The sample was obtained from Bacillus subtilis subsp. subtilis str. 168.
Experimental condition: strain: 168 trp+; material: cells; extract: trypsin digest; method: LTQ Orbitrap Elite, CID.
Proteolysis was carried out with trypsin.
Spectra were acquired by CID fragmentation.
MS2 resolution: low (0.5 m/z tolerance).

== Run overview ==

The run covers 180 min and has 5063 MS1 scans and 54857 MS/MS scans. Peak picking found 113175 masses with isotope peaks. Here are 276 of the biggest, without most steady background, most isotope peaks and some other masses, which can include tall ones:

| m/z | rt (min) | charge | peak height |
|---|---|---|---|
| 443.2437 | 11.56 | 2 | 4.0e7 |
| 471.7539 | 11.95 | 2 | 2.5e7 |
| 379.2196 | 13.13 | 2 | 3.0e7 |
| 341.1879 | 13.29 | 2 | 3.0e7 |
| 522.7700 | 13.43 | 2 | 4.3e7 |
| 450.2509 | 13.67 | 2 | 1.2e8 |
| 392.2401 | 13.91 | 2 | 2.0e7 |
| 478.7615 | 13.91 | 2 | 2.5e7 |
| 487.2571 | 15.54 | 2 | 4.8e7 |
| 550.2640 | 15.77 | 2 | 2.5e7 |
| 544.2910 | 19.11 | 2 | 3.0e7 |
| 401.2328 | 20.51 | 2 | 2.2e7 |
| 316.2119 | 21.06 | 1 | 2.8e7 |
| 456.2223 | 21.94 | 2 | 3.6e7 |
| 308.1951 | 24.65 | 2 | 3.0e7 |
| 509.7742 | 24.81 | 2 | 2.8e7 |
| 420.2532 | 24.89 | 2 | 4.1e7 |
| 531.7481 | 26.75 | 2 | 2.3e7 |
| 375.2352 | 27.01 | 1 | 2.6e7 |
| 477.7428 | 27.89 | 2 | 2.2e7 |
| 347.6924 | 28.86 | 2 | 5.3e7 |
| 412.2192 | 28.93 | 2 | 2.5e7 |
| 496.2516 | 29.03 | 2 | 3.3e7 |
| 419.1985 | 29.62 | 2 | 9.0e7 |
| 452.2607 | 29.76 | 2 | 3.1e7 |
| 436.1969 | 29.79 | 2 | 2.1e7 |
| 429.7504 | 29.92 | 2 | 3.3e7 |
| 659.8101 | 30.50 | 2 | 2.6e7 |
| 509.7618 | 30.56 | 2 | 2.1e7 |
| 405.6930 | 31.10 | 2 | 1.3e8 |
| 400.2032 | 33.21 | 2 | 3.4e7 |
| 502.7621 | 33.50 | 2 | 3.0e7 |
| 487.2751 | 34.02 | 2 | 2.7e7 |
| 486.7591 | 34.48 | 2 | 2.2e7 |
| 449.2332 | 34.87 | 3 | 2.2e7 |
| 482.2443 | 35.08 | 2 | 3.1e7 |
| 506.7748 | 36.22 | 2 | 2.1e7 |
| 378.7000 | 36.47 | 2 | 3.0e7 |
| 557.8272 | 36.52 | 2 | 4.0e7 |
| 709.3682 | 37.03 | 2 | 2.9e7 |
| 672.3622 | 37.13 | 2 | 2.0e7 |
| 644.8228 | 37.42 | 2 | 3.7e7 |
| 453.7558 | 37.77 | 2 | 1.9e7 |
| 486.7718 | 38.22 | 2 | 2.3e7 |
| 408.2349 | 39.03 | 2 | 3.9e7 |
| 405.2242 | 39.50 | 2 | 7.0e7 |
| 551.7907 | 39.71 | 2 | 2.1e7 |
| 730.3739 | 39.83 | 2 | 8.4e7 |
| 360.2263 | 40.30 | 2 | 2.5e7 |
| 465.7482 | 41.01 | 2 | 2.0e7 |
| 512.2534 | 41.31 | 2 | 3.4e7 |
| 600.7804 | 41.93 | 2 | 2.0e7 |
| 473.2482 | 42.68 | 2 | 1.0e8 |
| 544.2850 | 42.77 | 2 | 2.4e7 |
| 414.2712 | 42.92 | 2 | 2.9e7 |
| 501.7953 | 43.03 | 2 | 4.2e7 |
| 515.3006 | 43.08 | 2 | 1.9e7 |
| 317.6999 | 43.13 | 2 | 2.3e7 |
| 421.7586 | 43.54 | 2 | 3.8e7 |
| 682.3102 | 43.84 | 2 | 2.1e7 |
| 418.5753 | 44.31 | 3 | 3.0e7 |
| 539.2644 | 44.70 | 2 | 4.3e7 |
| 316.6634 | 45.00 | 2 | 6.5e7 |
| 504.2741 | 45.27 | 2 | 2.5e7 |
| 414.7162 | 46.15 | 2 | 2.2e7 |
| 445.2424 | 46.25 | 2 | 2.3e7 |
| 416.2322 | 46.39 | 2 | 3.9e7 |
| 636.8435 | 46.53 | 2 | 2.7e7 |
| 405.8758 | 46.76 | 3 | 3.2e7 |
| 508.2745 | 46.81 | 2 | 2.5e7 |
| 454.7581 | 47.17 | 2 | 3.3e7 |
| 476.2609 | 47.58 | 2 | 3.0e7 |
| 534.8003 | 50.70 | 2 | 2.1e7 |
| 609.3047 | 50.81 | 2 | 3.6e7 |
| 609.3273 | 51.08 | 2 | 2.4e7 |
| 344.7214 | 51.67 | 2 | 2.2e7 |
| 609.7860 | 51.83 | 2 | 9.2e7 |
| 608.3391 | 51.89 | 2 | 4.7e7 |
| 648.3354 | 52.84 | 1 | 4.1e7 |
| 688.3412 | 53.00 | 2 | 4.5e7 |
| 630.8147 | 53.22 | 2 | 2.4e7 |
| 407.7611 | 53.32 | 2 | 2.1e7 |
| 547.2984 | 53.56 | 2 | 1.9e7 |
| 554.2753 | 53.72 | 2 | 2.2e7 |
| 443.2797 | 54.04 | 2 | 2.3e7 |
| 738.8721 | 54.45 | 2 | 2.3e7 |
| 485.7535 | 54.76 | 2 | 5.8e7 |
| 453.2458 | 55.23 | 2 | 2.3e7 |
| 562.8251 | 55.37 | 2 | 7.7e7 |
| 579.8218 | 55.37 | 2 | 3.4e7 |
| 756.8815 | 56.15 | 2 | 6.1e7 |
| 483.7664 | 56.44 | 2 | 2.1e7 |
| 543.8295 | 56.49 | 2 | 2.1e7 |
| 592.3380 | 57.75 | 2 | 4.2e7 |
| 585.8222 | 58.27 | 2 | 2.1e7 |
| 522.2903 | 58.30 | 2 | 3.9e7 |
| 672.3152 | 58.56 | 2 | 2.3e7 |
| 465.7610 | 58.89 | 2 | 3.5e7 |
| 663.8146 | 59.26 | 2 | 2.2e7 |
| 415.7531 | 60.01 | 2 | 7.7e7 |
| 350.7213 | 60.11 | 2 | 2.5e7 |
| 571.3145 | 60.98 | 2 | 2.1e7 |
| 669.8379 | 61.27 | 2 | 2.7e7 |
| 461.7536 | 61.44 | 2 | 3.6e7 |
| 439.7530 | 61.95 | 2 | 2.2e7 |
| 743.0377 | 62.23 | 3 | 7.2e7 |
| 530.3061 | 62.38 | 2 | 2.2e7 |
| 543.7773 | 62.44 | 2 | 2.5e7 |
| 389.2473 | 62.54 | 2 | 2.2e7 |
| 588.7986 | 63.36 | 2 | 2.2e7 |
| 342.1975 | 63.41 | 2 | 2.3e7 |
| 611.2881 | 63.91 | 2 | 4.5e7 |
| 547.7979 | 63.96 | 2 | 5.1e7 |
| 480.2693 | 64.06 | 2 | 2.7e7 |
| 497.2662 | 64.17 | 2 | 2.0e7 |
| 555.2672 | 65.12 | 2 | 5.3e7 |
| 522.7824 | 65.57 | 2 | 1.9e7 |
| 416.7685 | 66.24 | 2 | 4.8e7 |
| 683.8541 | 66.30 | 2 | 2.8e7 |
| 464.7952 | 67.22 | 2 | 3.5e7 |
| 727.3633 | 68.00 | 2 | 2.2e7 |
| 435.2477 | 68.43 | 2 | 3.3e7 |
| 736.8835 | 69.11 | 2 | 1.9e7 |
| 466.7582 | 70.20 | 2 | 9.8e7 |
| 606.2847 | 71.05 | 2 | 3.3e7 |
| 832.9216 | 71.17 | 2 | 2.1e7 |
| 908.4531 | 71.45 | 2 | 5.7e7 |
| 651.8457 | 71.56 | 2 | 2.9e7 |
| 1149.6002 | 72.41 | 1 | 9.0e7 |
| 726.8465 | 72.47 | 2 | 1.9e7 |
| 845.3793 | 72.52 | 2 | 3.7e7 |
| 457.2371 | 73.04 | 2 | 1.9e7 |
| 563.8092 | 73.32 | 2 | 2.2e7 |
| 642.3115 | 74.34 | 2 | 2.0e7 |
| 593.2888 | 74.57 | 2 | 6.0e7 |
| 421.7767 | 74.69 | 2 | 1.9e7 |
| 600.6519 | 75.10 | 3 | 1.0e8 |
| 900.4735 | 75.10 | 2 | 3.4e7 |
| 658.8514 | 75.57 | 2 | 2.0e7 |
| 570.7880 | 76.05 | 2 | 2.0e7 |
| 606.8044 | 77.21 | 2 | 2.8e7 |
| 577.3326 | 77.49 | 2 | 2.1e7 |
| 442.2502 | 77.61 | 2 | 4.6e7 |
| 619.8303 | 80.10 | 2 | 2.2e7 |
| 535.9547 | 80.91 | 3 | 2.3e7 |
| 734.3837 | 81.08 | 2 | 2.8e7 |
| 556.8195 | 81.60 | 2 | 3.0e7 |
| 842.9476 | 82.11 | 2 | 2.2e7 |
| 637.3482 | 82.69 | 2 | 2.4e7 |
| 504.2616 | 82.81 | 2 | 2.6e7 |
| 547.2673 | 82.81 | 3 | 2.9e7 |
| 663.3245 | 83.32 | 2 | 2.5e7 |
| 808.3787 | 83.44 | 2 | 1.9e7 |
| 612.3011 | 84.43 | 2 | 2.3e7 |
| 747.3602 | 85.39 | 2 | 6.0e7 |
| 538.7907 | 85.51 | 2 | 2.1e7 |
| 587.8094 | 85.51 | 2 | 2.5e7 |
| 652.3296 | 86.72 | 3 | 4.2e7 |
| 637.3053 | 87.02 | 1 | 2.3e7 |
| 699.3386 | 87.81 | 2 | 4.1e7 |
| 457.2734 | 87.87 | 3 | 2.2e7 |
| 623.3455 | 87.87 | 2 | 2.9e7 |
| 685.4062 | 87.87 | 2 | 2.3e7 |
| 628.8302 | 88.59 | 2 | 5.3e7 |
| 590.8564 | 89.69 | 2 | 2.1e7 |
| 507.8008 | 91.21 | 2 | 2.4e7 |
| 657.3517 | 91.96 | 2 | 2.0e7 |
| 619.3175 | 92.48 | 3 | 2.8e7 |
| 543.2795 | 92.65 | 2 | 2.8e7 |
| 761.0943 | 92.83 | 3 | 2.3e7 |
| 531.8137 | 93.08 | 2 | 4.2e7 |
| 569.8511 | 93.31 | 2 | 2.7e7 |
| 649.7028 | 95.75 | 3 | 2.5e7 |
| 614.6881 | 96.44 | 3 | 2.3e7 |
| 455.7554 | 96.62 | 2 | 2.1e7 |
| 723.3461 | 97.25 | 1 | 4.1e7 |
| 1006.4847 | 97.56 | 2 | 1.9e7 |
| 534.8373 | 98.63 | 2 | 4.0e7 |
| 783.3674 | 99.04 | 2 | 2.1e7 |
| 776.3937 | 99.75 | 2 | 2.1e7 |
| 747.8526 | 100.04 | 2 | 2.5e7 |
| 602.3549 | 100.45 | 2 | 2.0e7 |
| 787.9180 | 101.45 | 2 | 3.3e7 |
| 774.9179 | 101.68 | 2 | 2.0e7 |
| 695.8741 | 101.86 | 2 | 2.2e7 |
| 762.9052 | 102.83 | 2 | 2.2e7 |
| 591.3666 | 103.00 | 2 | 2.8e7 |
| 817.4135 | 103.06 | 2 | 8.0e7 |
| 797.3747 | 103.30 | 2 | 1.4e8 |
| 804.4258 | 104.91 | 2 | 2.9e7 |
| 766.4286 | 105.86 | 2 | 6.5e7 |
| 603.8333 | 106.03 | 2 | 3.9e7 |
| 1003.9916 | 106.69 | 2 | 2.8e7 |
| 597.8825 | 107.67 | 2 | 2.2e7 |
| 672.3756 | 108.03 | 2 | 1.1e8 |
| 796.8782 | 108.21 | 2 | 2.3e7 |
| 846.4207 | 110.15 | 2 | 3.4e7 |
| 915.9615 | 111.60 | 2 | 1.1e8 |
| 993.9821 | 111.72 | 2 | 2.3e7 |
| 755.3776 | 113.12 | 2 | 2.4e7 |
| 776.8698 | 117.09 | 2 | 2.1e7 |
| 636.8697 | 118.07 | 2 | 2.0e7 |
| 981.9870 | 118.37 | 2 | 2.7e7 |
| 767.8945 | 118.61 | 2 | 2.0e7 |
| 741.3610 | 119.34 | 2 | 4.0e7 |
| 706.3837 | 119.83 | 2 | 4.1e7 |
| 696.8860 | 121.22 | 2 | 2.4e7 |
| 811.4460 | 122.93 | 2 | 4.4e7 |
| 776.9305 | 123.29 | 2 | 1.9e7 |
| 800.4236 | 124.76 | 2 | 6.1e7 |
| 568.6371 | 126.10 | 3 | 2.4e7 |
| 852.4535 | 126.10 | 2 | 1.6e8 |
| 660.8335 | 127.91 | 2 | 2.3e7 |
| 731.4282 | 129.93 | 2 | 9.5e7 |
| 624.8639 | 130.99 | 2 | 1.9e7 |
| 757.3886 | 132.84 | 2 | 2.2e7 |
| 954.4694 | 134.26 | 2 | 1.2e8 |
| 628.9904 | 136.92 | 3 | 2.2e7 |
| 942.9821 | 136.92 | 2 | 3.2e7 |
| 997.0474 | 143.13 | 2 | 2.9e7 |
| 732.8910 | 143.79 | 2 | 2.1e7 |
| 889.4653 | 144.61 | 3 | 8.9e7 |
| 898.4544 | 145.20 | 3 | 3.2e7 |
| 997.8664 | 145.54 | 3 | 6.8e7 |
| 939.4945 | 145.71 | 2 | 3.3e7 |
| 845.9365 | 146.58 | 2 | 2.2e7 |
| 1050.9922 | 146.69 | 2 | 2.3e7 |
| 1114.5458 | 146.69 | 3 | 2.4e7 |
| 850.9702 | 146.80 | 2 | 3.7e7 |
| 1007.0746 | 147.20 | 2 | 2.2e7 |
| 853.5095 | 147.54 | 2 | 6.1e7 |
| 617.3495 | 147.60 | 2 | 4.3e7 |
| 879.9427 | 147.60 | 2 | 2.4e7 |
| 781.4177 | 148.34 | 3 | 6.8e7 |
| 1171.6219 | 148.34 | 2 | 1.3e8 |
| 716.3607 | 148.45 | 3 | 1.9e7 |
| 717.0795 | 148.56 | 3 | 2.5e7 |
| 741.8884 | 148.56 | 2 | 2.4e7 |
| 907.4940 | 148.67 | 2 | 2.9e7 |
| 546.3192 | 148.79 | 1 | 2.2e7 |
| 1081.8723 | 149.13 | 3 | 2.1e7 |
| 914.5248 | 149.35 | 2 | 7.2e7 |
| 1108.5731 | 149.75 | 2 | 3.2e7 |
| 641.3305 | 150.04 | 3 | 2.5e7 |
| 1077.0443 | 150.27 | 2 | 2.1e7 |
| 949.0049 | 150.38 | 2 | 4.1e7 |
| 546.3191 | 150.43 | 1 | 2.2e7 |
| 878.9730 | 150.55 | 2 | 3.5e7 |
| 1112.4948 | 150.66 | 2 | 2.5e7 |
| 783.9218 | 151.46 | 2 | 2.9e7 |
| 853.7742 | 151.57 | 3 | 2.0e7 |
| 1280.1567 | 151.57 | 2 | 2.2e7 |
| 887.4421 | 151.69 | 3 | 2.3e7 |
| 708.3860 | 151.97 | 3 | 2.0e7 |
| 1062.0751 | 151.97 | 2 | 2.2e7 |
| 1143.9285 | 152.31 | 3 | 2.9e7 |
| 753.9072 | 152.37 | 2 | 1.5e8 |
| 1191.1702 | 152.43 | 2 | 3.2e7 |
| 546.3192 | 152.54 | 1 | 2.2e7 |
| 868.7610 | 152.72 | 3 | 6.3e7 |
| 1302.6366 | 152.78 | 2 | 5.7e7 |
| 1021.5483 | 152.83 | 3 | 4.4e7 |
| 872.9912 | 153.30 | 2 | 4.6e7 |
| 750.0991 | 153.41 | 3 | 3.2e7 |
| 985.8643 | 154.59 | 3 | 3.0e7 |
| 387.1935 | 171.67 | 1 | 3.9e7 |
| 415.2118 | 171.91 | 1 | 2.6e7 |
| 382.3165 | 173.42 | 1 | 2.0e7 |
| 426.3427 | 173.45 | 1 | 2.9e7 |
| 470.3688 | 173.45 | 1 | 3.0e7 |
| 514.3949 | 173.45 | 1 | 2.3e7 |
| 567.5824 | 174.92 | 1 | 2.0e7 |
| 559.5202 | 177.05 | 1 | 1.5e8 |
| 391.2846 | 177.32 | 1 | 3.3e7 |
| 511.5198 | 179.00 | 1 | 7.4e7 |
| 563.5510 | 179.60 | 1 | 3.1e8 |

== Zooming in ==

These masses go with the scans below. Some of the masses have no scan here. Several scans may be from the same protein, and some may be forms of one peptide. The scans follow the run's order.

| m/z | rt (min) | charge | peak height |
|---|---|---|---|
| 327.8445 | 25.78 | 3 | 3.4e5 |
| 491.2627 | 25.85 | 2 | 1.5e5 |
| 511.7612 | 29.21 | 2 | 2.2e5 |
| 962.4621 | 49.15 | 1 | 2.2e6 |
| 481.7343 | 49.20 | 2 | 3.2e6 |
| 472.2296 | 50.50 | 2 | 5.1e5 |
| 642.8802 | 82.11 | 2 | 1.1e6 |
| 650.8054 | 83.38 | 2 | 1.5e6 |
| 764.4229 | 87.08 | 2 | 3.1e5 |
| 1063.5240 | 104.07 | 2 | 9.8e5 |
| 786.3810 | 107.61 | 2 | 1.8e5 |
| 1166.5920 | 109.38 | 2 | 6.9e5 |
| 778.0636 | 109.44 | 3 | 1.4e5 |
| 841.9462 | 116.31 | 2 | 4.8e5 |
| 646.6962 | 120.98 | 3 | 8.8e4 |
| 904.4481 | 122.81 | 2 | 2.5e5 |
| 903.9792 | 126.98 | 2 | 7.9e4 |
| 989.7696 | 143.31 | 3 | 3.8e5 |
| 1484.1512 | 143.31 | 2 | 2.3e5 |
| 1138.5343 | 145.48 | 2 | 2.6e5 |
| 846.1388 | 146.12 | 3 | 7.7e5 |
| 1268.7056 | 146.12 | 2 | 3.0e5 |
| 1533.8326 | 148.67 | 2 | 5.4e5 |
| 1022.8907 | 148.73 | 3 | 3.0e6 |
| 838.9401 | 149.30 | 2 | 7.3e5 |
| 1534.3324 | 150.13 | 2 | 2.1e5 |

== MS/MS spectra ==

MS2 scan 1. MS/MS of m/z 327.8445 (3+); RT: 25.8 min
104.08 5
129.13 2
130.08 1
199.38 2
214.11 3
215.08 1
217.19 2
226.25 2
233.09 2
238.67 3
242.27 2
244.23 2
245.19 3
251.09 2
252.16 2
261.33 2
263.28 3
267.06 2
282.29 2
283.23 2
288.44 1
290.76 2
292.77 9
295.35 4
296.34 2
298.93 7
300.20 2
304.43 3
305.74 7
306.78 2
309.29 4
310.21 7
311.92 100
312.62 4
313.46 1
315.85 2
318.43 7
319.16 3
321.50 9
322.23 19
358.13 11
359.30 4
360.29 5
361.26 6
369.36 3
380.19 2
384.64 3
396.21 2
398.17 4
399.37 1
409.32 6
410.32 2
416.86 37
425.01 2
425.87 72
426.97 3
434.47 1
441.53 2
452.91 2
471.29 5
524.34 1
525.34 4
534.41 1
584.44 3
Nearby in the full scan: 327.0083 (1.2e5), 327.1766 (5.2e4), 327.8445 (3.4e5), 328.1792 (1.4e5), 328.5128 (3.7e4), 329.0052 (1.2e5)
Rank 1: MEHLLNPK
Match probability: 0.99
Ions assigned: 244.23 -> y2; 292.77 -> y5++; 322.23 -> precursor-H2O+++; 358.13 -> y3; 398.17 -> b3; 416.86 -> y7-H2O++; 425.87 -> y7++; 471.29 -> y4; 584.44 -> y5

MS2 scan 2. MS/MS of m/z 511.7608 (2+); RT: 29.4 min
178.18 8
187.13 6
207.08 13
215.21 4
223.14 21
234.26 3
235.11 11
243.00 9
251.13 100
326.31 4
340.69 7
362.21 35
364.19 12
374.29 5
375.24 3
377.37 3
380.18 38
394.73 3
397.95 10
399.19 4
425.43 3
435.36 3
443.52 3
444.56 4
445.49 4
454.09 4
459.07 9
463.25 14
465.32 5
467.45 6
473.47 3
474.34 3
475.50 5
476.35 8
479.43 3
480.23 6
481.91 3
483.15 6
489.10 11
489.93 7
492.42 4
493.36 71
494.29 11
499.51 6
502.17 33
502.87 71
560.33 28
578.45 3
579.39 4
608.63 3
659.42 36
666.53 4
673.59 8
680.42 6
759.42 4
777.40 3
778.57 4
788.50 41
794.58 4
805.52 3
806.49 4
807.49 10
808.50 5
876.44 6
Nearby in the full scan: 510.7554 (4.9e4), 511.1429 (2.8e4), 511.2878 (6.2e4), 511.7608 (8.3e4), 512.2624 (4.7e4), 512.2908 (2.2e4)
Rank 1: AYEVGQEVK
Match probability: 0.99
Ions assigned: 207.08 -> a2; 235.11 -> b2; 364.19 -> b3; 375.24 -> y3; 394.73 -> y7++; 463.25 -> b4; 476.35 -> y8++; 502.87 -> precursor-H2O++; 560.33 -> y5; 659.42 -> y6; 759.42 -> b7-H2O; 777.40 -> b7; 788.50 -> y7; 876.44 -> b8

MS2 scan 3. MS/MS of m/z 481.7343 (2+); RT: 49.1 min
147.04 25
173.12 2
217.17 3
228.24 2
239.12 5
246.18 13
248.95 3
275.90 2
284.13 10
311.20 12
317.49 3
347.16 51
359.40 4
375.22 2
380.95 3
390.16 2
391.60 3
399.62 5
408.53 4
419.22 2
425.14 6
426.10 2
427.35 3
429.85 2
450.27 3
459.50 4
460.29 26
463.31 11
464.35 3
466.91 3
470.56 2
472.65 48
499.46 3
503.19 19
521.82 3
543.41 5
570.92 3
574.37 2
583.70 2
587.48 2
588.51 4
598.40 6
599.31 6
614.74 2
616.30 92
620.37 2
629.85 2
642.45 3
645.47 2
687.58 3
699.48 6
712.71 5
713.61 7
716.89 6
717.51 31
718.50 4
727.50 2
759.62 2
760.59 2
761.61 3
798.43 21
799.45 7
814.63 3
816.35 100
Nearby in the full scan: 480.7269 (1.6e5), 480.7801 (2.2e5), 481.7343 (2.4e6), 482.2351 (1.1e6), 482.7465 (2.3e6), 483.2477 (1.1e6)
Rank 1: MGGEQITVQ
Match probability: 0.99
Ions assigned: 147.04 -> y1; 246.18 -> y2 or b3; 347.16 -> y3; 375.22 -> b4; 460.29 -> y4; 472.65 -> precursor-H2O++; 503.19 -> b5; 599.31 -> b6-NH3; 616.30 -> b6; 717.51 -> y6; 718.50 -> y6 isotope; 798.43 -> b8-H2O; 816.35 -> b8

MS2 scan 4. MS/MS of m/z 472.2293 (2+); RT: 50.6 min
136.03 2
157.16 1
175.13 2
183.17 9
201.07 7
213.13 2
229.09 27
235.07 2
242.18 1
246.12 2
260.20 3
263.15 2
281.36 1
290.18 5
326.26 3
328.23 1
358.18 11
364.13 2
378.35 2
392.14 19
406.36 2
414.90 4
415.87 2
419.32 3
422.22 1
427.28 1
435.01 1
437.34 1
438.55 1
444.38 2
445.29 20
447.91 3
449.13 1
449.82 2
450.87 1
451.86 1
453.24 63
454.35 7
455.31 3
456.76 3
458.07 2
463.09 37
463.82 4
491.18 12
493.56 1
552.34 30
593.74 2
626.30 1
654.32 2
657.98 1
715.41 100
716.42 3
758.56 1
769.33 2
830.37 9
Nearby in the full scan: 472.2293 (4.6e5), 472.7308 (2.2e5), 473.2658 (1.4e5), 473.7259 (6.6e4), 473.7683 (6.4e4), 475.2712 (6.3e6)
Rank 1: LDYVYDR
Match probability: 0.99
Ions assigned: 201.07 -> a2; 229.09 -> b2; 290.18 -> y2; 358.18 -> y5++; 392.14 -> b3; 453.24 -> y3; 454.35 -> y3 isotope; 463.09 -> precursor-H2O++; 491.18 -> b4; 552.34 -> y4; 654.32 -> b5; 715.41 -> y5; 716.42 -> y5 isotope; 830.37 -> y6

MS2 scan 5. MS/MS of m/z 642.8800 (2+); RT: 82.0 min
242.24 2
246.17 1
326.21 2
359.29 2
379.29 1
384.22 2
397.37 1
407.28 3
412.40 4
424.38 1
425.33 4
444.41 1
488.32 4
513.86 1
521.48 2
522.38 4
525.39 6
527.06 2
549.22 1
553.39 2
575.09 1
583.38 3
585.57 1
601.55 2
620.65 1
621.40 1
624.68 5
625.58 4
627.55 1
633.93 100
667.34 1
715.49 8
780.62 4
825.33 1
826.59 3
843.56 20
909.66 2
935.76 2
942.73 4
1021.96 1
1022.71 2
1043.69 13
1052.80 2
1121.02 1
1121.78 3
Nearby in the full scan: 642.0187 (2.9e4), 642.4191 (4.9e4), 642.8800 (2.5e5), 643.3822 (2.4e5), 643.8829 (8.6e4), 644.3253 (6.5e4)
Rank 1: QITVQNLEIVK
Match probability: 0.99
Ions assigned: 359.29 -> y3; 425.33 -> b4-NH3; 488.32 -> y4; 522.38 -> y9++; 553.39 -> b5-NH3; 583.38 -> y5-H2O; 601.55 -> y5; 633.93 -> precursor-H2O++; 715.49 -> y6; 780.62 -> b7-NH3; 826.59 -> y7-NH3; 843.56 -> y7; 942.73 -> y8; 1043.69 -> y9; 1121.78 -> b10-NH3

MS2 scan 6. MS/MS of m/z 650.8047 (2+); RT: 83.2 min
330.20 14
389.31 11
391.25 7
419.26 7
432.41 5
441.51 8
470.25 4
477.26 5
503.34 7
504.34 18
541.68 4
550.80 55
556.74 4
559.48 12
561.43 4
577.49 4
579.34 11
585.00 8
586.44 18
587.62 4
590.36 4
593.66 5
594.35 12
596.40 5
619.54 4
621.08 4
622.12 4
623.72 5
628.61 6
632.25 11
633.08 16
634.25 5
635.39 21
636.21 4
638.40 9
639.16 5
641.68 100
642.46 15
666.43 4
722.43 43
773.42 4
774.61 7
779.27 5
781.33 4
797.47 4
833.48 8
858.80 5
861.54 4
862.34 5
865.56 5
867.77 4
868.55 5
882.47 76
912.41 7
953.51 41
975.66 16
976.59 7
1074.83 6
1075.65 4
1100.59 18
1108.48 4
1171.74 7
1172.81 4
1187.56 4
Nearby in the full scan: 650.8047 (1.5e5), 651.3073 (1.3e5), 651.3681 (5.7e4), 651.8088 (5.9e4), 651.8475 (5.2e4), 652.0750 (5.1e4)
Rank 1: LSFAC(+57.02)SMDTLR
Match probability: 0.99
Ions assigned: 330.20 -> b3-H2O; 389.31 -> y3; 391.25 -> a4; 419.26 -> b4; 477.26 -> y8++; 504.34 -> y4; 550.80 -> y9++; 579.34 -> b5; 594.35 -> y10++; 635.39 -> y5; 636.21 -> y5 isotope; 638.40 -> a6; 641.68 -> precursor-H2O++; 666.43 -> b6; 722.43 -> y6; 797.47 -> b7; 882.47 -> y7; 912.41 -> b8; 953.51 -> y8; 1100.59 -> y9; 1108.48 -> b10-H2O; 1187.56 -> y10

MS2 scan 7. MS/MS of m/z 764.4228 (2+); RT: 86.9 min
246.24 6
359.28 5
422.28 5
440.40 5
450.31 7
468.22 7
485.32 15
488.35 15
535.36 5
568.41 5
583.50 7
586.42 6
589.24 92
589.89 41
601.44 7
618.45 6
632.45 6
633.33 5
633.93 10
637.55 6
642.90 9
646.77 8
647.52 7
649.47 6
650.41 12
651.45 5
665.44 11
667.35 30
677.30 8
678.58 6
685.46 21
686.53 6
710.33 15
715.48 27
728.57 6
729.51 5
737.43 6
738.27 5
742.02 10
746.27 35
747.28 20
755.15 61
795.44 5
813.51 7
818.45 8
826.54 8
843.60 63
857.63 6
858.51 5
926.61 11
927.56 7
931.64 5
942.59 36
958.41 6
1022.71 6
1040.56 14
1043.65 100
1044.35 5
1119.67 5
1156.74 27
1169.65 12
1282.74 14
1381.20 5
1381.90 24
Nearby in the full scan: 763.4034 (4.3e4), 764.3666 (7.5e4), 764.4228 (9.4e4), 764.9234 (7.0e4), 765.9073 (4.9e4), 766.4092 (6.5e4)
Against scan 5, the neutral mass is about 243.09 Da heavier. The peaks in common include that scan's y3, y4, y5, y6, y7, y8 and y9.
Rank 1: GGEQITVQNLEIVK
Match probability: 0.99
Ions assigned: 246.24 -> y2; 359.28 -> y3; 422.28 -> y7++; 468.22 -> b5-NH3; 485.32 -> b5; 488.35 -> y4; 568.41 -> b6-H2O; 583.50 -> y5-H2O; 586.42 -> b6; 601.44 -> y5; 633.93 -> y11-H2O++; 642.90 -> y11++; 667.35 -> b7-H2O; 685.46 -> b7; 686.53 -> b7 isotope; 715.48 -> y6; 755.15 -> precursor-H2O++; 795.44 -> b8-H2O; 813.51 -> b8; 826.54 -> y7-NH3; 843.60 -> y7; 942.59 -> y8; 1022.71 -> b10-H2O; 1040.56 -> b10; 1043.65 -> y9; 1156.74 -> y10; 1169.65 -> b11; 1282.74 -> b12; 1381.90 -> b13

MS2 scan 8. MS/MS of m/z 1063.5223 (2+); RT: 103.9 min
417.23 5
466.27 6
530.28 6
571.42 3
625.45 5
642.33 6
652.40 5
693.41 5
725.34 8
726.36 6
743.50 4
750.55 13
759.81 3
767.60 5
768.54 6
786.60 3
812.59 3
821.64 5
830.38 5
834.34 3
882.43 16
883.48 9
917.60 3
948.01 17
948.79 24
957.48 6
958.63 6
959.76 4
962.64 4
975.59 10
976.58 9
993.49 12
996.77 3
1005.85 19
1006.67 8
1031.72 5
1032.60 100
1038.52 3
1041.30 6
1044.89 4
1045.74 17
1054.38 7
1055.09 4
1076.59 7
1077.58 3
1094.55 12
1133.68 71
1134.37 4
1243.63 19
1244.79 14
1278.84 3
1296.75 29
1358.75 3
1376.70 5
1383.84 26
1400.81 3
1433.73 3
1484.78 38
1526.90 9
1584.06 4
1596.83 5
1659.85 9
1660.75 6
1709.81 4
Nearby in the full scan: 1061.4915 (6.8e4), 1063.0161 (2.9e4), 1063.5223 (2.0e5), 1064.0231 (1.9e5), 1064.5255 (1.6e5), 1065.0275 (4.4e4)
Rank 1: AIDENVTSYTPNAGYLELR
Match probability: 0.99
Ions assigned: 417.23 -> y3; 530.28 -> y4; 625.45 -> b6-NH3; 642.33 -> b6; 693.41 -> y5; 725.34 -> b7-H2O; 743.50 -> b7; 750.55 -> y6; 821.64 -> y7; 830.38 -> b8; 917.60 -> y8-H2O; 975.59 -> b9-H2O; 993.49 -> b9; 1032.60 -> y9; 1076.59 -> b10-H2O; 1094.55 -> b10; 1133.68 -> y10; 1278.84 -> y11-H2O; 1296.75 -> y11; 1358.75 -> b13-H2O; 1376.70 -> b13; 1383.84 -> y12; 1433.73 -> b14; 1484.78 -> y13; 1596.83 -> b15; 1709.81 -> b16

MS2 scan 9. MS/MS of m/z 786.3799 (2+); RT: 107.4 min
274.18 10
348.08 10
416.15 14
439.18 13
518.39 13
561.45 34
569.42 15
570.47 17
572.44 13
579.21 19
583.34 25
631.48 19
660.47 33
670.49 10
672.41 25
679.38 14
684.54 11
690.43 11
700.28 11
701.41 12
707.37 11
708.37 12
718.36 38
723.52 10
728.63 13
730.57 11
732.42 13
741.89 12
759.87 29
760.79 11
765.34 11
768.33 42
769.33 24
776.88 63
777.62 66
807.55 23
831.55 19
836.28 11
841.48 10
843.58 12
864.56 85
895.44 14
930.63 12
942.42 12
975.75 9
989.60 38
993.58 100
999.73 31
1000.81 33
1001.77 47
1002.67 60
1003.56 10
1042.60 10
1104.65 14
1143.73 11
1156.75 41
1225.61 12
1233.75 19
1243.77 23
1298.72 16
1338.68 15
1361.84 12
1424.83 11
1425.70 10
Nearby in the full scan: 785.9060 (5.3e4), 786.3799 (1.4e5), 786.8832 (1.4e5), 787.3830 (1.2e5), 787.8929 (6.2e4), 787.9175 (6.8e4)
Rank 1: VDNSYEGFVDVISK
Match probability: 0.99
Ions assigned: 416.15 -> b4; 561.45 -> y5; 579.21 -> b5 or y10++; 660.47 -> y6; 679.38 -> y12++; 690.43 -> b6-H2O; 708.37 -> b6; 765.34 -> b7; 777.62 -> precursor-H2O++; 807.55 -> y7; 864.56 -> y8; 895.44 -> b8-NH3; 993.58 -> y9; 1156.75 -> y10; 1225.61 -> b11; 1243.77 -> y11; 1338.68 -> b12

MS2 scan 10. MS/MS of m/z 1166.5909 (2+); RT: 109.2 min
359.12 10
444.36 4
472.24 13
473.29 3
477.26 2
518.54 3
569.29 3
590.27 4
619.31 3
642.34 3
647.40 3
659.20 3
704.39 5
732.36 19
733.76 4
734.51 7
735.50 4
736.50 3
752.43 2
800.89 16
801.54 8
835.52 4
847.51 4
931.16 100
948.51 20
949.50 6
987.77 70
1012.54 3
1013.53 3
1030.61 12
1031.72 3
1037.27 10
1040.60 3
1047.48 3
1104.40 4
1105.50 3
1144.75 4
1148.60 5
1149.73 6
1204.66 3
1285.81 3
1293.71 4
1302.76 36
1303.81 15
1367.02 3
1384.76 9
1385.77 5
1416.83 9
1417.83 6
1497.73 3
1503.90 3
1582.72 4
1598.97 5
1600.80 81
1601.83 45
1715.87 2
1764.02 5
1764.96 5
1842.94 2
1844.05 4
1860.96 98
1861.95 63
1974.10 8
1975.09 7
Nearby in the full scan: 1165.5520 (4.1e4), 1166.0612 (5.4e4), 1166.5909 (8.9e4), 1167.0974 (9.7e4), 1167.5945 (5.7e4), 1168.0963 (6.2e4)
Rank 1: C(+57.02)VVLPYPSNPTGVTLSEEELK
Match probability: 0.99
Ions assigned: 359.12 -> b3; 444.36 -> a4; 472.24 -> b4; 473.29 -> b4 isotope; 518.54 -> y4; 569.29 -> b5; 647.40 -> y5; 704.39 -> a6; 732.36 -> b6; 734.51 -> y6; 735.50 -> y6 isotope; 752.43 -> y14++; 800.89 -> y15++; 801.54 -> a7; 847.51 -> y7; 931.16 -> y17++; 948.51 -> y8; 949.50 -> y8 isotope; 987.77 -> y18++; 1012.54 -> b9-H2O; 1013.53 -> b9-NH3; 1030.61 -> b9; 1031.72 -> b9 isotope; 1037.27 -> y19++; 1047.48 -> y9; 1302.76 -> y12; 1303.81 -> y12 isotope; 1384.76 -> b13; 1385.77 -> b13 isotope; 1416.83 -> y13; 1417.83 -> y13 isotope; 1503.90 -> y14; 1582.72 -> y15-H2O; 1598.97 -> b15; 1600.80 -> y15; 1601.83 -> y15 isotope; 1764.02 -> y16; 1764.96 -> y16 isotope; 1842.94 -> y17-H2O; 1844.05 -> y17-NH3; 1860.96 -> y17; 1861.95 -> y17 isotope; 1974.10 -> y18; 1975.09 -> y18 isotope

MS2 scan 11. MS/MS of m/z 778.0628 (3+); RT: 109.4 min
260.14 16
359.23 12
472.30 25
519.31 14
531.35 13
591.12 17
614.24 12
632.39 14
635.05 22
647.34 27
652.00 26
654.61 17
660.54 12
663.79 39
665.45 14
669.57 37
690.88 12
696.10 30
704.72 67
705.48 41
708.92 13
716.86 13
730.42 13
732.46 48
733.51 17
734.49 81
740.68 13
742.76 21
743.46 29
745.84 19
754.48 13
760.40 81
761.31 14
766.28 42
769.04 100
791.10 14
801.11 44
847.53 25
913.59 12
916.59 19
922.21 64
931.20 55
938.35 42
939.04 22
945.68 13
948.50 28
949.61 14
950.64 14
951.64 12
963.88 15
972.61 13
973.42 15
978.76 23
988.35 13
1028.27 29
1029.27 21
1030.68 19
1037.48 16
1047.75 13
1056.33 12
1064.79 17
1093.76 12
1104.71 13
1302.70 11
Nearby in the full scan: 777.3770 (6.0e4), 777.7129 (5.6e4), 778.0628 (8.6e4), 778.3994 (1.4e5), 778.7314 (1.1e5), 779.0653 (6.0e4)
Same neutral mass as scan 10, at another charge and at about the same time. Recurring here: that scan's y5, y6, y7, y8, y9, y12, y15++ and y17++.
Rank 1: C(+57.02)VVLPYPSNPTGVTLSEEELK
Match probability: 0.99
Ions assigned: 260.14 -> b2; 359.23 -> b3; 472.30 -> b4; 647.34 -> y5; 652.00 -> y12++; 708.92 -> y13++; 732.46 -> b6; 733.51 -> b6 isotope; 734.49 -> y6; 743.46 -> b14++ or y14-H2O++; 791.10 -> b15-H2O++; 801.11 -> y15++; 847.53 -> y7; 916.59 -> b8; 922.21 -> y17-H2O++; 931.20 -> y17++; 948.50 -> y8; 949.61 -> y8 isotope; 972.61 -> b18++; 1028.27 -> b19-H2O++ or y19-H2O++; 1030.68 -> b9 or y9-NH3; 1037.48 -> y19++ or b19++; 1047.75 -> y9; 1093.76 -> b20++; 1104.71 -> y10; 1302.70 -> y12

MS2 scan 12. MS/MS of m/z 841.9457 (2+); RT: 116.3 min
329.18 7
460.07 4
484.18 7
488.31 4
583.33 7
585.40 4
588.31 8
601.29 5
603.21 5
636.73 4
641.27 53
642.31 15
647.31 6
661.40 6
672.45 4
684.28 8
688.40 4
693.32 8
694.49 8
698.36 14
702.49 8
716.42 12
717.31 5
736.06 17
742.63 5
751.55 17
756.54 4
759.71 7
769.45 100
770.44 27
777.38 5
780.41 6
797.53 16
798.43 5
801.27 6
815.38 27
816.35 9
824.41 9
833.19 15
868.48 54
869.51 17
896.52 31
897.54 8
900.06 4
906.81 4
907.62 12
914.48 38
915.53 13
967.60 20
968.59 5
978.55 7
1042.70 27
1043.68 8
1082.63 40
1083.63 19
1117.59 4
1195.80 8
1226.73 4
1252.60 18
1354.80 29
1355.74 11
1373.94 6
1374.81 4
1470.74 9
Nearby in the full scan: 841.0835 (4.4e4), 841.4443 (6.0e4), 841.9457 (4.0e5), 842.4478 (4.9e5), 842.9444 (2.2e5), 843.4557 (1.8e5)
Rank 1: LVSMGLDVVKPSGAFY
Match probability: 0.99
Ions assigned: 329.18 -> y2; 488.31 -> b5; 583.33 -> b6-H2O; 601.29 -> b6; 641.27 -> y6; 642.31 -> y6 isotope; 688.40 -> a7; 698.36 -> b7-H2O; 716.42 -> b7; 717.31 -> b7 isotope; 736.06 -> y14++; 751.55 -> b15++ or y7-H2O; 769.45 -> y7; 770.44 -> y7 isotope; 797.53 -> b8-H2O; 798.43 -> b8-H2O isotope; 815.38 -> b8; 816.35 -> b8 isotope; 833.19 -> precursor-H2O++; 868.48 -> y8; 869.51 -> y8 isotope; 896.52 -> b9-H2O; 897.54 -> b9-H2O isotope; 914.48 -> b9; 915.53 -> b9 isotope; 967.60 -> y9; 968.59 -> y9 isotope; 1042.70 -> b10; 1043.68 -> b10 isotope; 1082.63 -> y10; 1083.63 -> y10 isotope; 1195.80 -> y11; 1226.73 -> b12; 1252.60 -> y12; 1354.80 -> b14; 1355.74 -> b14 isotope; 1470.74 -> y14

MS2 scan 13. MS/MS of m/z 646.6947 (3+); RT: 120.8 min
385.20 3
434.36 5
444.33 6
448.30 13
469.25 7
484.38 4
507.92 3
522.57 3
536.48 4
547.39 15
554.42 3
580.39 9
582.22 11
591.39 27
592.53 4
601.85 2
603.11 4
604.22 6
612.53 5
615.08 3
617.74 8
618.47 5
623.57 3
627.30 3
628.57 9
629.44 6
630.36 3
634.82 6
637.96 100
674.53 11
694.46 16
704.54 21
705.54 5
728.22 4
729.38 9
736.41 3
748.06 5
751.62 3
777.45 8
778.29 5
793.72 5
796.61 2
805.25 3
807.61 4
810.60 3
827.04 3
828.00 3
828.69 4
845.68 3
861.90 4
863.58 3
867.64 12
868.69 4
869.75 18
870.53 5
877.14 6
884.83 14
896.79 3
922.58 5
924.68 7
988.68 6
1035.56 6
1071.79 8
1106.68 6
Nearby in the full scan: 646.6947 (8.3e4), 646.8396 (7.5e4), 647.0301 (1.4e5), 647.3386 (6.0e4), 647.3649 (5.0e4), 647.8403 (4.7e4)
Rank 1: GLDVVKPSGAFYIFPSIK
Match probability: 0.99
Ions assigned: 385.20 -> b4; 444.33 -> y4; 484.38 -> b5; 536.48 -> b11++; 591.39 -> y5; 592.53 -> y5 isotope; 612.53 -> b6; 617.74 -> b12++; 674.53 -> b13++; 704.54 -> y6; 705.54 -> y6 isotope; 748.06 -> b14++; 777.45 -> y14++; 827.04 -> y15++; 867.64 -> y7; 868.69 -> y7 isotope; 884.83 -> y16++; 924.68 -> b10; 1071.79 -> b11

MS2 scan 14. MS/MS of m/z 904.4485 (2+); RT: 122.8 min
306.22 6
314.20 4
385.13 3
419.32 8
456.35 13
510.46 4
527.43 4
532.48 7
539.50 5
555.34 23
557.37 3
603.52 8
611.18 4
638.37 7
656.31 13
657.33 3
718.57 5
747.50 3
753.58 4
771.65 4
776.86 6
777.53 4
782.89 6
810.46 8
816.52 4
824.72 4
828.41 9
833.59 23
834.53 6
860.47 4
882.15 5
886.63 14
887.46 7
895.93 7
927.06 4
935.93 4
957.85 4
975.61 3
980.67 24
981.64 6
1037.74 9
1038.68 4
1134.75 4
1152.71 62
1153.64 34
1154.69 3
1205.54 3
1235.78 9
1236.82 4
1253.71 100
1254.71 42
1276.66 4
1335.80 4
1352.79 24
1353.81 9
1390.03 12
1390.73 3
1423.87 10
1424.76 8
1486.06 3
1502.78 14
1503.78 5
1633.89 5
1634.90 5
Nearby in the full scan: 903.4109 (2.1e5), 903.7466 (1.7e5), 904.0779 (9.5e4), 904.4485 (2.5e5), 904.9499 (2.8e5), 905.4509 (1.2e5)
Rank 1: AALEAVTN(+0.98)GFDDALIMR
Match probability: 0.98
Ions assigned: 306.22 -> y2; 419.32 -> y3; 456.35 -> b5; 527.43 -> a6; 532.48 -> y4; 555.34 -> b6; 603.52 -> y5; 638.37 -> b7-H2O; 656.31 -> b7; 657.33 -> b7 isotope; 718.57 -> y6; 753.58 -> b8-H2O; 771.65 -> b8; 810.46 -> b9-H2O; 816.52 -> y7-NH3; 828.41 -> b9; 833.59 -> y7; 834.53 -> y7 isotope; 975.61 -> b10; 980.67 -> y8; 981.64 -> y8 isotope; 1037.74 -> y9; 1038.68 -> y9 isotope; 1134.75 -> y10-H2O; 1152.71 -> y10; 1153.64 -> y10 isotope; 1205.54 -> b12; 1235.78 -> y11-H2O; 1253.71 -> y11; 1254.71 -> y11 isotope; 1276.66 -> b13; 1335.80 -> y12-NH3; 1352.79 -> y12; 1353.81 -> y12 isotope; 1390.03 -> b14; 1423.87 -> y13; 1424.76 -> y13 isotope; 1502.78 -> b15; 1503.78 -> b15 isotope; 1633.89 -> b16; 1634.90 -> b16 isotope

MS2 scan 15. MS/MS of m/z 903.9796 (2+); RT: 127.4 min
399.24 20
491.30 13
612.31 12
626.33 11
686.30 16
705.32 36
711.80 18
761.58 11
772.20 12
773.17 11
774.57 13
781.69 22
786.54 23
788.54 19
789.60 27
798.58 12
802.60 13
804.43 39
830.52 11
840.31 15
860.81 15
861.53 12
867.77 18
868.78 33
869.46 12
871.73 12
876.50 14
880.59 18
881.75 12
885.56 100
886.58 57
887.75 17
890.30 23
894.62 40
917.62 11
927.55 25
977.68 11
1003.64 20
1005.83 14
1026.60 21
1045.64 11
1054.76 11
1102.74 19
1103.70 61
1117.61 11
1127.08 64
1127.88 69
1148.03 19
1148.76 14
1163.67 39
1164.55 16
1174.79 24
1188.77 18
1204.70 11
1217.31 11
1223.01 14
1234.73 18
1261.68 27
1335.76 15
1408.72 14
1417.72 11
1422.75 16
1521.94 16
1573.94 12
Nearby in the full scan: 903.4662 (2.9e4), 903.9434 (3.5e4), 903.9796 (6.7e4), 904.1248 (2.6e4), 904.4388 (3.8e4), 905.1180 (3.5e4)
Rank 1: (+57.02)-VEIFSAGEIVDVTGVSK
Match probability: 0.70
Competing matches: something else [0.30]
Ions assigned: 399.24 -> b3; 491.30 -> y5; 686.30 -> b6-H2O; 705.32 -> y7; 761.58 -> b7 or y15++; 786.54 -> y8-H2O; 804.43 -> y8; 890.30 -> b8; 894.62 -> precursor-H2O++; 917.62 -> y9; 1003.64 -> b9; 1102.74 -> b10; 1103.70 -> y11; 1174.79 -> y12; 1261.68 -> y13; 1408.72 -> y14; 1417.72 -> b13; 1521.94 -> y15; 1573.94 -> b15

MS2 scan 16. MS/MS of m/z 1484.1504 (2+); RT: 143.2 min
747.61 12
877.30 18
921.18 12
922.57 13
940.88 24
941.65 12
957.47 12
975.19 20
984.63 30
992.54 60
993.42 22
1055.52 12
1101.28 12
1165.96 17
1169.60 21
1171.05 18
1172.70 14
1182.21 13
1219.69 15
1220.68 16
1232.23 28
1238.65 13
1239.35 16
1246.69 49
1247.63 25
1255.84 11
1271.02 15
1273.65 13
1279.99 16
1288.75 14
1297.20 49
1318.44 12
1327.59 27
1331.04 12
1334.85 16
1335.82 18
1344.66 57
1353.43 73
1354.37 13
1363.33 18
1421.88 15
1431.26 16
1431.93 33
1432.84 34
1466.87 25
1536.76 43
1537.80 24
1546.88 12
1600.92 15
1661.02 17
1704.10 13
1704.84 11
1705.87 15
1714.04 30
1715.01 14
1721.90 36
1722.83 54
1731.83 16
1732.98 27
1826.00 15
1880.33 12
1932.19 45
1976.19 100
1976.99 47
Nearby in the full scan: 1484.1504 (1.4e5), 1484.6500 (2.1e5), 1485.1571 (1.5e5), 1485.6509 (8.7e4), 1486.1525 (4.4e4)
Rank 1: NQGNSFNDDPFANDGKPIDISDDDLPF
Match probability: 0.99
Ions assigned: 877.30 -> b8; 992.54 -> b9; 993.42 -> b9 isotope; 1219.69 -> b11-NH3; 1239.35 -> b23++; 1246.69 -> y11; 1247.63 -> y11 isotope; 1334.85 -> y24++; 1353.43 -> b25++; 1363.33 -> y25++; 1421.88 -> b13; 1431.93 -> y13; 1432.84 -> y13 isotope; 1536.76 -> b14; 1537.80 -> b14 isotope; 1546.88 -> y14; 1661.02 -> y15; 1704.84 -> b16-NH3; 1705.87 -> b16-NH3 isotope; 1721.90 -> b16; 1731.83 -> y16; 1932.19 -> b18; 1976.19 -> y18

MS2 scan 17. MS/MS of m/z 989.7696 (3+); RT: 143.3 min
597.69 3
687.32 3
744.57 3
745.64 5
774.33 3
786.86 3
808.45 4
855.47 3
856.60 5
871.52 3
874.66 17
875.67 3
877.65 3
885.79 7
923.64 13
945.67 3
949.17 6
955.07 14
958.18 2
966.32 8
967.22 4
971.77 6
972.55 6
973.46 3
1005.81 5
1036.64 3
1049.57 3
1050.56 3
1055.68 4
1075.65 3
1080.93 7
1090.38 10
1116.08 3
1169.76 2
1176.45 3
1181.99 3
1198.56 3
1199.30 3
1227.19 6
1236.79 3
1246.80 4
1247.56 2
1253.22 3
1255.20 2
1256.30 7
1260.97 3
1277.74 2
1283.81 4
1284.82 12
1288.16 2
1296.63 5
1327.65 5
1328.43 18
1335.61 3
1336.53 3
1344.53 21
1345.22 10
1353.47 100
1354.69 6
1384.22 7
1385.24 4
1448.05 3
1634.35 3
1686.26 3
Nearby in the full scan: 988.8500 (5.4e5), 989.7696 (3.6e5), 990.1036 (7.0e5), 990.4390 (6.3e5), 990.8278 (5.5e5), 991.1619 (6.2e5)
Rank 1: NQGNSFNDDPFANDGKPIDISDDDLPF
Match probability: 0.90
Ions assigned: 808.45 -> y7; 966.32 -> b18++; 1277.74 -> y23++; 1296.63 -> b24++; 1344.53 -> b25-NH3++ or b25-H2O++; 1353.47 -> b25++

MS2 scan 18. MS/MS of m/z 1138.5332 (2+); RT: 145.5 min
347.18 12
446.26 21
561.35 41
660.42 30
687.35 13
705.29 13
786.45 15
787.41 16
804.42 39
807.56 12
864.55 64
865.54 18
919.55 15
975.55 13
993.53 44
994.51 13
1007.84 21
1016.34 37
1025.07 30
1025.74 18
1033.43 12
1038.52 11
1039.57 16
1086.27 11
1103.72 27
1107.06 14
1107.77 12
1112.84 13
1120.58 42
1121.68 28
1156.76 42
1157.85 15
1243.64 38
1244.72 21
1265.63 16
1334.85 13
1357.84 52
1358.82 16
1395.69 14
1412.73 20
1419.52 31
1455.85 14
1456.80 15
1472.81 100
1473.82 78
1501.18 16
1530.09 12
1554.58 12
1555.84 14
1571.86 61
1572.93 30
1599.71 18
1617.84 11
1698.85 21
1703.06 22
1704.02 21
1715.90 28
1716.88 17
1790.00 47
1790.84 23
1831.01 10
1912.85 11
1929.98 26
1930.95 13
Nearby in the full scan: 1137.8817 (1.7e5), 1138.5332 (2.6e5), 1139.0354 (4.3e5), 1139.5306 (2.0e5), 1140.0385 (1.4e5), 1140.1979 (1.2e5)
Compared with scan 9, this peptide measures about 704.31 Da heavier. The peaks in common include scan 9's y5, y6, y7, y8, y9, y10 and y11. Moved by the same mass: that scan's b4 to 1120.58 (b10 here), b6 to 1412.73 (b12 here), b11 to 1929.98 (b17 here).
Rank 1: NIMQSMVDNSYEGFVDVISK
Match probability: 0.99
Ions assigned: 347.18 -> y3; 446.26 -> y4; 561.35 -> y5; 660.42 -> y6; 687.35 -> b6-H2O; 705.29 -> b6; 786.45 -> b7-H2O or y14++; 787.41 -> b7-NH3; 804.42 -> b7; 807.56 -> y7; 864.55 -> y8; 865.54 -> y8 isotope; 919.55 -> b8; 975.55 -> y9-H2O; 993.53 -> y9; 994.51 -> y9 isotope; 1016.34 -> y18-H2O++ or b9-NH3; 1025.07 -> y18++; 1033.43 -> b9; 1120.58 -> b10; 1121.68 -> b10 isotope; 1156.76 -> y10; 1157.85 -> y10 isotope; 1243.64 -> y11; 1244.72 -> y11 isotope; 1265.63 -> b11-H2O; 1357.84 -> y12; 1358.82 -> y12 isotope; 1395.69 -> b12-NH3; 1412.73 -> b12; 1455.85 -> y13-NH3; 1456.80 -> y13-NH3 isotope; 1472.81 -> y13; 1473.82 -> y13 isotope; 1571.86 -> y14; 1572.93 -> y14 isotope; 1599.71 -> b14-NH3; 1698.85 -> b15-NH3; 1703.06 -> y15; 1704.02 -> y15 isotope; 1715.90 -> b15; 1716.88 -> b15 isotope; 1790.00 -> y16; 1790.84 -> y16 isotope; 1831.01 -> b16; 1912.85 -> b17-NH3; 1929.98 -> b17; 1930.95 -> b17 isotope

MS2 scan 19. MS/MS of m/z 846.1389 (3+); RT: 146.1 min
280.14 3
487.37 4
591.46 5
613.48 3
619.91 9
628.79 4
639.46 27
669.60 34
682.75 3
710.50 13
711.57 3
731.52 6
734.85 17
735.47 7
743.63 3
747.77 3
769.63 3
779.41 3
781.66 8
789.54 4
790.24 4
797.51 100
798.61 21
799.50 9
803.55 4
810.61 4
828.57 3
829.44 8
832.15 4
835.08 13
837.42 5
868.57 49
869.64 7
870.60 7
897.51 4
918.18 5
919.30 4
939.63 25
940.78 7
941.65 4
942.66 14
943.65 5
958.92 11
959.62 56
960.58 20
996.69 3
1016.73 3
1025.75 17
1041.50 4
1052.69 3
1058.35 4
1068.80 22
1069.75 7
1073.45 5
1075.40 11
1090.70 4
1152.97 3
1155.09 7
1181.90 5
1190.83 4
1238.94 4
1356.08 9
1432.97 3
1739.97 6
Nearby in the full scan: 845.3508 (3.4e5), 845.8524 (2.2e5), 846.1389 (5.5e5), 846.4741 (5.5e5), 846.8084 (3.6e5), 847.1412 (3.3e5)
Rank 1: VFAENGDLIPVTVIEAAPNVVLQK
Match probability: 0.90
Ions assigned: 487.37 -> y4; 591.46 -> y11++; 619.91 -> b12-H2O++; 669.60 -> b13-H2O++; 734.85 -> b14++; 789.54 -> y15++; 797.51 -> y7; 798.61 -> y7 isotope; 828.57 -> b8-H2O; 829.44 -> b8-NH3; 835.08 -> b16++; 868.57 -> y8; 869.64 -> y8 isotope; 939.63 -> y9; 940.78 -> y9 isotope; 942.66 -> b9-NH3; 943.65 -> b9-NH3 isotope; 959.62 -> b9; 960.58 -> b9 isotope; 1016.73 -> b20-H2O++; 1025.75 -> b20++; 1068.80 -> y10; 1069.75 -> y10 isotope; 1075.40 -> b21++; 1181.90 -> y11; 1356.08 -> b13; 1739.97 -> b17

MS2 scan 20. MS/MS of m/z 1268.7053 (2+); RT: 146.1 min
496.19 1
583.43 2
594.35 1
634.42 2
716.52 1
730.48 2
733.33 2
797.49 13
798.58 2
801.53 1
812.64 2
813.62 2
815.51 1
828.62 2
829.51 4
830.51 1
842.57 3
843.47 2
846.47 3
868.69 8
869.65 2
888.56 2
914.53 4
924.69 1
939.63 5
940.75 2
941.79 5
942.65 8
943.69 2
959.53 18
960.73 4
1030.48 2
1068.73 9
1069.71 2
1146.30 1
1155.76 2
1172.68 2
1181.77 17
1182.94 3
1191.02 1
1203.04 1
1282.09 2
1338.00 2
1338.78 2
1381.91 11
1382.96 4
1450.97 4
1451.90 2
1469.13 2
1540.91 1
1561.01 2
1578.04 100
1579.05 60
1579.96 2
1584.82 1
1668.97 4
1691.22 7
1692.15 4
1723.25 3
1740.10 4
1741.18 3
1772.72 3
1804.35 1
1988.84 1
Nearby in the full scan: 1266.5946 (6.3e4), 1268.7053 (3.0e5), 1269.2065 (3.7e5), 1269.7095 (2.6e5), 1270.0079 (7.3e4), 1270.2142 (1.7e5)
The same neutral mass as scan 19, at another charge and at about the same time. Shared peaks include scan 19's b9, b17, y7, y8, y9, y10 and y11.
Rank 1: VFAENGDLIPVTVIEAAPNVVLQK
Match probability: 0.90
Ions assigned: 797.49 -> y7; 798.58 -> y7 isotope; 829.51 -> b8-NH3; 830.51 -> b8-NH3 isotope; 846.47 -> b8; 868.69 -> y8; 869.65 -> y8 isotope; 939.63 -> y9; 940.75 -> y9 isotope; 942.65 -> b9-NH3; 943.69 -> b9-NH3 isotope; 959.53 -> b9; 960.73 -> b9 isotope; 1068.73 -> y10; 1069.71 -> y10 isotope; 1155.76 -> b11; 1181.77 -> y11; 1182.94 -> y11 isotope; 1338.78 -> b13-NH3; 1381.91 -> y13; 1382.96 -> y13 isotope; 1450.97 -> b14-H2O; 1578.04 -> y15; 1579.05 -> y15 isotope; 1668.97 -> b16; 1691.22 -> y16; 1692.15 -> y16 isotope; 1740.10 -> b17; 1741.18 -> b17 isotope

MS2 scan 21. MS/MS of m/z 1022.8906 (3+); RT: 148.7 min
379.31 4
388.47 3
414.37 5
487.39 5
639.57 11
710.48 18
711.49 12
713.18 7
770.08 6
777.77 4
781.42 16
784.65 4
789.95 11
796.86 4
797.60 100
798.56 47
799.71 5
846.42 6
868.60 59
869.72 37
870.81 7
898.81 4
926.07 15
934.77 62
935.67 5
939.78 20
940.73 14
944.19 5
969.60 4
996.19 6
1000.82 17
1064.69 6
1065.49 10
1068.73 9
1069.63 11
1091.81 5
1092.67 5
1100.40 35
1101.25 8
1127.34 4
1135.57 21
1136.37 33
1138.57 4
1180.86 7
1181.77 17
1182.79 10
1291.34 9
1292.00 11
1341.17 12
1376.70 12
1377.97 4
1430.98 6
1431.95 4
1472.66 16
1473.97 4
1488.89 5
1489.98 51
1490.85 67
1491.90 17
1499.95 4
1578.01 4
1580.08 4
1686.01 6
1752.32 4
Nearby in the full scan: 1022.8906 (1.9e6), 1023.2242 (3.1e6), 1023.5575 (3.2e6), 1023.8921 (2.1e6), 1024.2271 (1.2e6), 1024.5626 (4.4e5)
Compared with scan 20, this peptide measures about 530.25 Da heavier. Shared peaks include that scan's y7, y8, y9, y10, y11 and y15. Moved by the same mass: scan 20's b8 to 1376.70 (b13 here), b9 to 1489.98 (b14 here), b11 to 1686.01 (b16 here).
Rank 1: IGMTQVFAENGDLIPVTVIEAAPNVVLQK
Match probability: 0.90
Ions assigned: 388.47 -> y3; 487.39 -> y4; 789.95 -> y15++; 797.60 -> y7; 798.56 -> y7 isotope; 868.60 -> y8; 869.72 -> y8 isotope; 934.77 -> b18-H2O++; 939.78 -> y9; 940.73 -> y9 isotope; 1064.69 -> b20++; 1068.73 -> y10; 1100.40 -> b21++; 1135.57 -> b22++; 1181.77 -> y11; 1182.79 -> y11 isotope; 1376.70 -> b13; 1489.98 -> b14; 1578.01 -> y15; 1686.01 -> b16

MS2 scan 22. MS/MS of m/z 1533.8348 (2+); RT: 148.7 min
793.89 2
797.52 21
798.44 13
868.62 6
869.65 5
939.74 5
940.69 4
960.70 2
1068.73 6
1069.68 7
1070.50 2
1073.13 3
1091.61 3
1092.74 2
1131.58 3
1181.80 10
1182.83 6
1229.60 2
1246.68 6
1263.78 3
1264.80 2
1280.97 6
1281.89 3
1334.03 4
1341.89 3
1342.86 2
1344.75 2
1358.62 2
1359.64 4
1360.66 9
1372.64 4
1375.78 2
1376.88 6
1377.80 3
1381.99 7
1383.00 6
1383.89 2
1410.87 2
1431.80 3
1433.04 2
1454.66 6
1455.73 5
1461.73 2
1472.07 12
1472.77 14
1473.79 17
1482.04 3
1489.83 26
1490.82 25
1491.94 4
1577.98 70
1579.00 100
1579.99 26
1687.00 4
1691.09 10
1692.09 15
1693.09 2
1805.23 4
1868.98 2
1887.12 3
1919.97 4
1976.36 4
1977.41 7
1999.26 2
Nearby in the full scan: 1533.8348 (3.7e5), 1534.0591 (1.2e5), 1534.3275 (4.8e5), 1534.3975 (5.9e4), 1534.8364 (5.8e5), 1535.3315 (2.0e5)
Same neutral mass as scan 21, in a different charge state and at about the same time. The peaks in common include that scan's b13, b14, y7, y8, y9, y10, y11 and y15.
Rank 1: IGMTQVFAENGDLIPVTVIEAAPNVVLQK
Match probability: 0.90
Ions assigned: 797.52 -> y7; 798.44 -> y7 isotope; 868.62 -> y8; 939.74 -> y9; 940.69 -> y9 isotope; 1068.73 -> y10; 1091.61 -> b10; 1092.74 -> b10 isotope; 1131.58 -> b11-NH3; 1181.80 -> y11; 1182.83 -> y11 isotope; 1246.68 -> b12-NH3; 1280.97 -> y12; 1281.89 -> y12 isotope; 1359.64 -> b13-NH3; 1376.88 -> b13; 1377.80 -> b13 isotope; 1381.99 -> y13; 1383.00 -> y13 isotope; 1472.77 -> b14-NH3; 1489.83 -> b14; 1490.82 -> b14 isotope; 1577.98 -> y15; 1691.09 -> y16; 1868.98 -> b18-NH3; 1976.36 -> y19; 1999.26 -> b19

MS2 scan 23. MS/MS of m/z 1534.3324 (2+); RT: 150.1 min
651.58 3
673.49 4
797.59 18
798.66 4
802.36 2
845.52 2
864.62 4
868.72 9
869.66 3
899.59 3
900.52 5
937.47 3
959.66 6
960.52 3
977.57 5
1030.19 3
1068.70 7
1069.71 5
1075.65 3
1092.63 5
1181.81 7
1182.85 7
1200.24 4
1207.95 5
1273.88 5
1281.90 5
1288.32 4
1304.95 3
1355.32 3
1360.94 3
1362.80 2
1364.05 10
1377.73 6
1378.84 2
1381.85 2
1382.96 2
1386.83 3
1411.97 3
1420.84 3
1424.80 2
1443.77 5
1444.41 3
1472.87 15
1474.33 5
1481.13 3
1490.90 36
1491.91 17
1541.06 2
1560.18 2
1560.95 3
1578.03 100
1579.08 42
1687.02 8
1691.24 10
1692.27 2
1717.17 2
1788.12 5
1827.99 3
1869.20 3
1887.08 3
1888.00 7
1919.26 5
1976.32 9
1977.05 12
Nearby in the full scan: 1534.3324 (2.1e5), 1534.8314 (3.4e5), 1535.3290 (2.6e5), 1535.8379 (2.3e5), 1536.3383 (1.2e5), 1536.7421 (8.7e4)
Relative to scan 22, this peptide measures about 1.00 Da heavier. Recurring here: that scan's y7, y8, y10, y11, y13, y15, y16 and y19.
Rank 1: IGMTQVFAEN(+0.98)GDLIPVTVIEAAPNVVLQK
Match probability: 0.85
Competing matches: something else [0.15]
Ions assigned: 797.59 -> y7; 798.66 -> y7 isotope; 868.72 -> y8; 869.66 -> y8 isotope; 959.66 -> b9-H2O; 977.57 -> b9; 1068.70 -> y10; 1069.71 -> y10 isotope; 1075.65 -> b10-NH3; 1092.63 -> b10; 1181.81 -> y11; 1364.05 -> y13-H2O; 1377.73 -> b13; 1378.84 -> b13 isotope; 1381.85 -> y13; 1382.96 -> y13 isotope; 1472.87 -> b14-H2O; 1481.13 -> y14; 1490.90 -> b14; 1491.91 -> b14 isotope; 1560.95 -> y15-NH3; 1578.03 -> y15; 1579.08 -> y15 isotope; 1687.02 -> b16; 1691.24 -> y16; 1692.27 -> y16 isotope; 1788.12 -> b17; 1869.20 -> b18-H2O; 1887.08 -> b18; 1919.26 -> y18; 1976.32 -> y19

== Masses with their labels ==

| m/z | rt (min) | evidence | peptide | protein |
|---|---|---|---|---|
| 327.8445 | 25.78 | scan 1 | MEHLLNPK | dapX |
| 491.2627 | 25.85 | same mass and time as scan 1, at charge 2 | MEHLLNPK | dapX |
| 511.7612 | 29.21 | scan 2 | AYEVGQEVK | rplC |
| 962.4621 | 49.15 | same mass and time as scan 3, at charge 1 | MGGEQITVQ | rplC |
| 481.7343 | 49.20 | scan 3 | MGGEQITVQ | rplC |
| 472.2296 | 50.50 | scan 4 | LDYVYDR | dapX |
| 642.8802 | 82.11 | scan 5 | QITVQNLEIVK | rplC |
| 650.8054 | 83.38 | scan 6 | LSFAC(+57.02)SMDTLR | dapX |
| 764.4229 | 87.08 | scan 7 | GGEQITVQNLEIVK | rplC |
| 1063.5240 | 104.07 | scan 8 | AIDENVTSYTPNAGYLELR | dapX |
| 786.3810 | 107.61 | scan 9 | VDNSYEGFVDVISK | sppA |
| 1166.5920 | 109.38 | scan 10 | C(+57.02)VVLPYPSNPTGVTLSEEELK | dapX |
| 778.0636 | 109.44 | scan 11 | C(+57.02)VVLPYPSNPTGVTLSEEELK | dapX |
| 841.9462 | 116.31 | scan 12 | LVSMGLDVVKPSGAFY | dapX |
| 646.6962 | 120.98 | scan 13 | GLDVVKPSGAFYIFPSIK | dapX |
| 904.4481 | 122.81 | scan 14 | AALEAVTN(+0.98)GFDDALIMR | dapX |
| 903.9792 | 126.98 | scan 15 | (+57.02)-VEIFSAGEIVDVTGVSK (uncertain) | rplC, if the peptide is right |
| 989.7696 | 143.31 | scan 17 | NQGNSFNDDPFANDGKPIDISDDDLPF | ssbA |
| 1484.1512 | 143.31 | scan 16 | NQGNSFNDDPFANDGKPIDISDDDLPF | ssbA |
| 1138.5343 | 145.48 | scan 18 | NIMQSMVDNSYEGFVDVISK | sppA |
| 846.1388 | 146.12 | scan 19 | VFAENGDLIPVTVIEAAPNVVLQK | rplC |
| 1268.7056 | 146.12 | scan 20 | VFAENGDLIPVTVIEAAPNVVLQK | rplC |
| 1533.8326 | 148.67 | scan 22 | IGMTQVFAENGDLIPVTVIEAAPNVVLQK | rplC |
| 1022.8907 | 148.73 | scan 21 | IGMTQVFAENGDLIPVTVIEAAPNVVLQK | rplC |
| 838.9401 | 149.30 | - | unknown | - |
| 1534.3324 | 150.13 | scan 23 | IGMTQVFAEN(+0.98)GDLIPVTVIEAAPNVVLQK | rplC |

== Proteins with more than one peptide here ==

- Scans 1, 4, 6, 8, 10, 11, 12, 13 and 14: 8 peptides of Probable N-acetyl-LL-diaminopimelate aminotransferase (dapX, P16524). These scans cover residues 1-8, 53-71, 164-184, 271-287, 294-322 and 359-369 of its 393 residues.
- Scans 2, 3, 5, 7, 19, 20, 21, 22 and 23: 6 peptides of Large ribosomal subunit protein uL3 (rplC, P42920). These scans cover residues 10-38, 90-98 and 164-178 of its 209 residues. Scan 15 may belong here too.
- Scans 9 and 18: 2 peptides of Putative signal peptide peptidase SppA (sppA, O34525). These scans cover residues 214-233 of its 335 residues.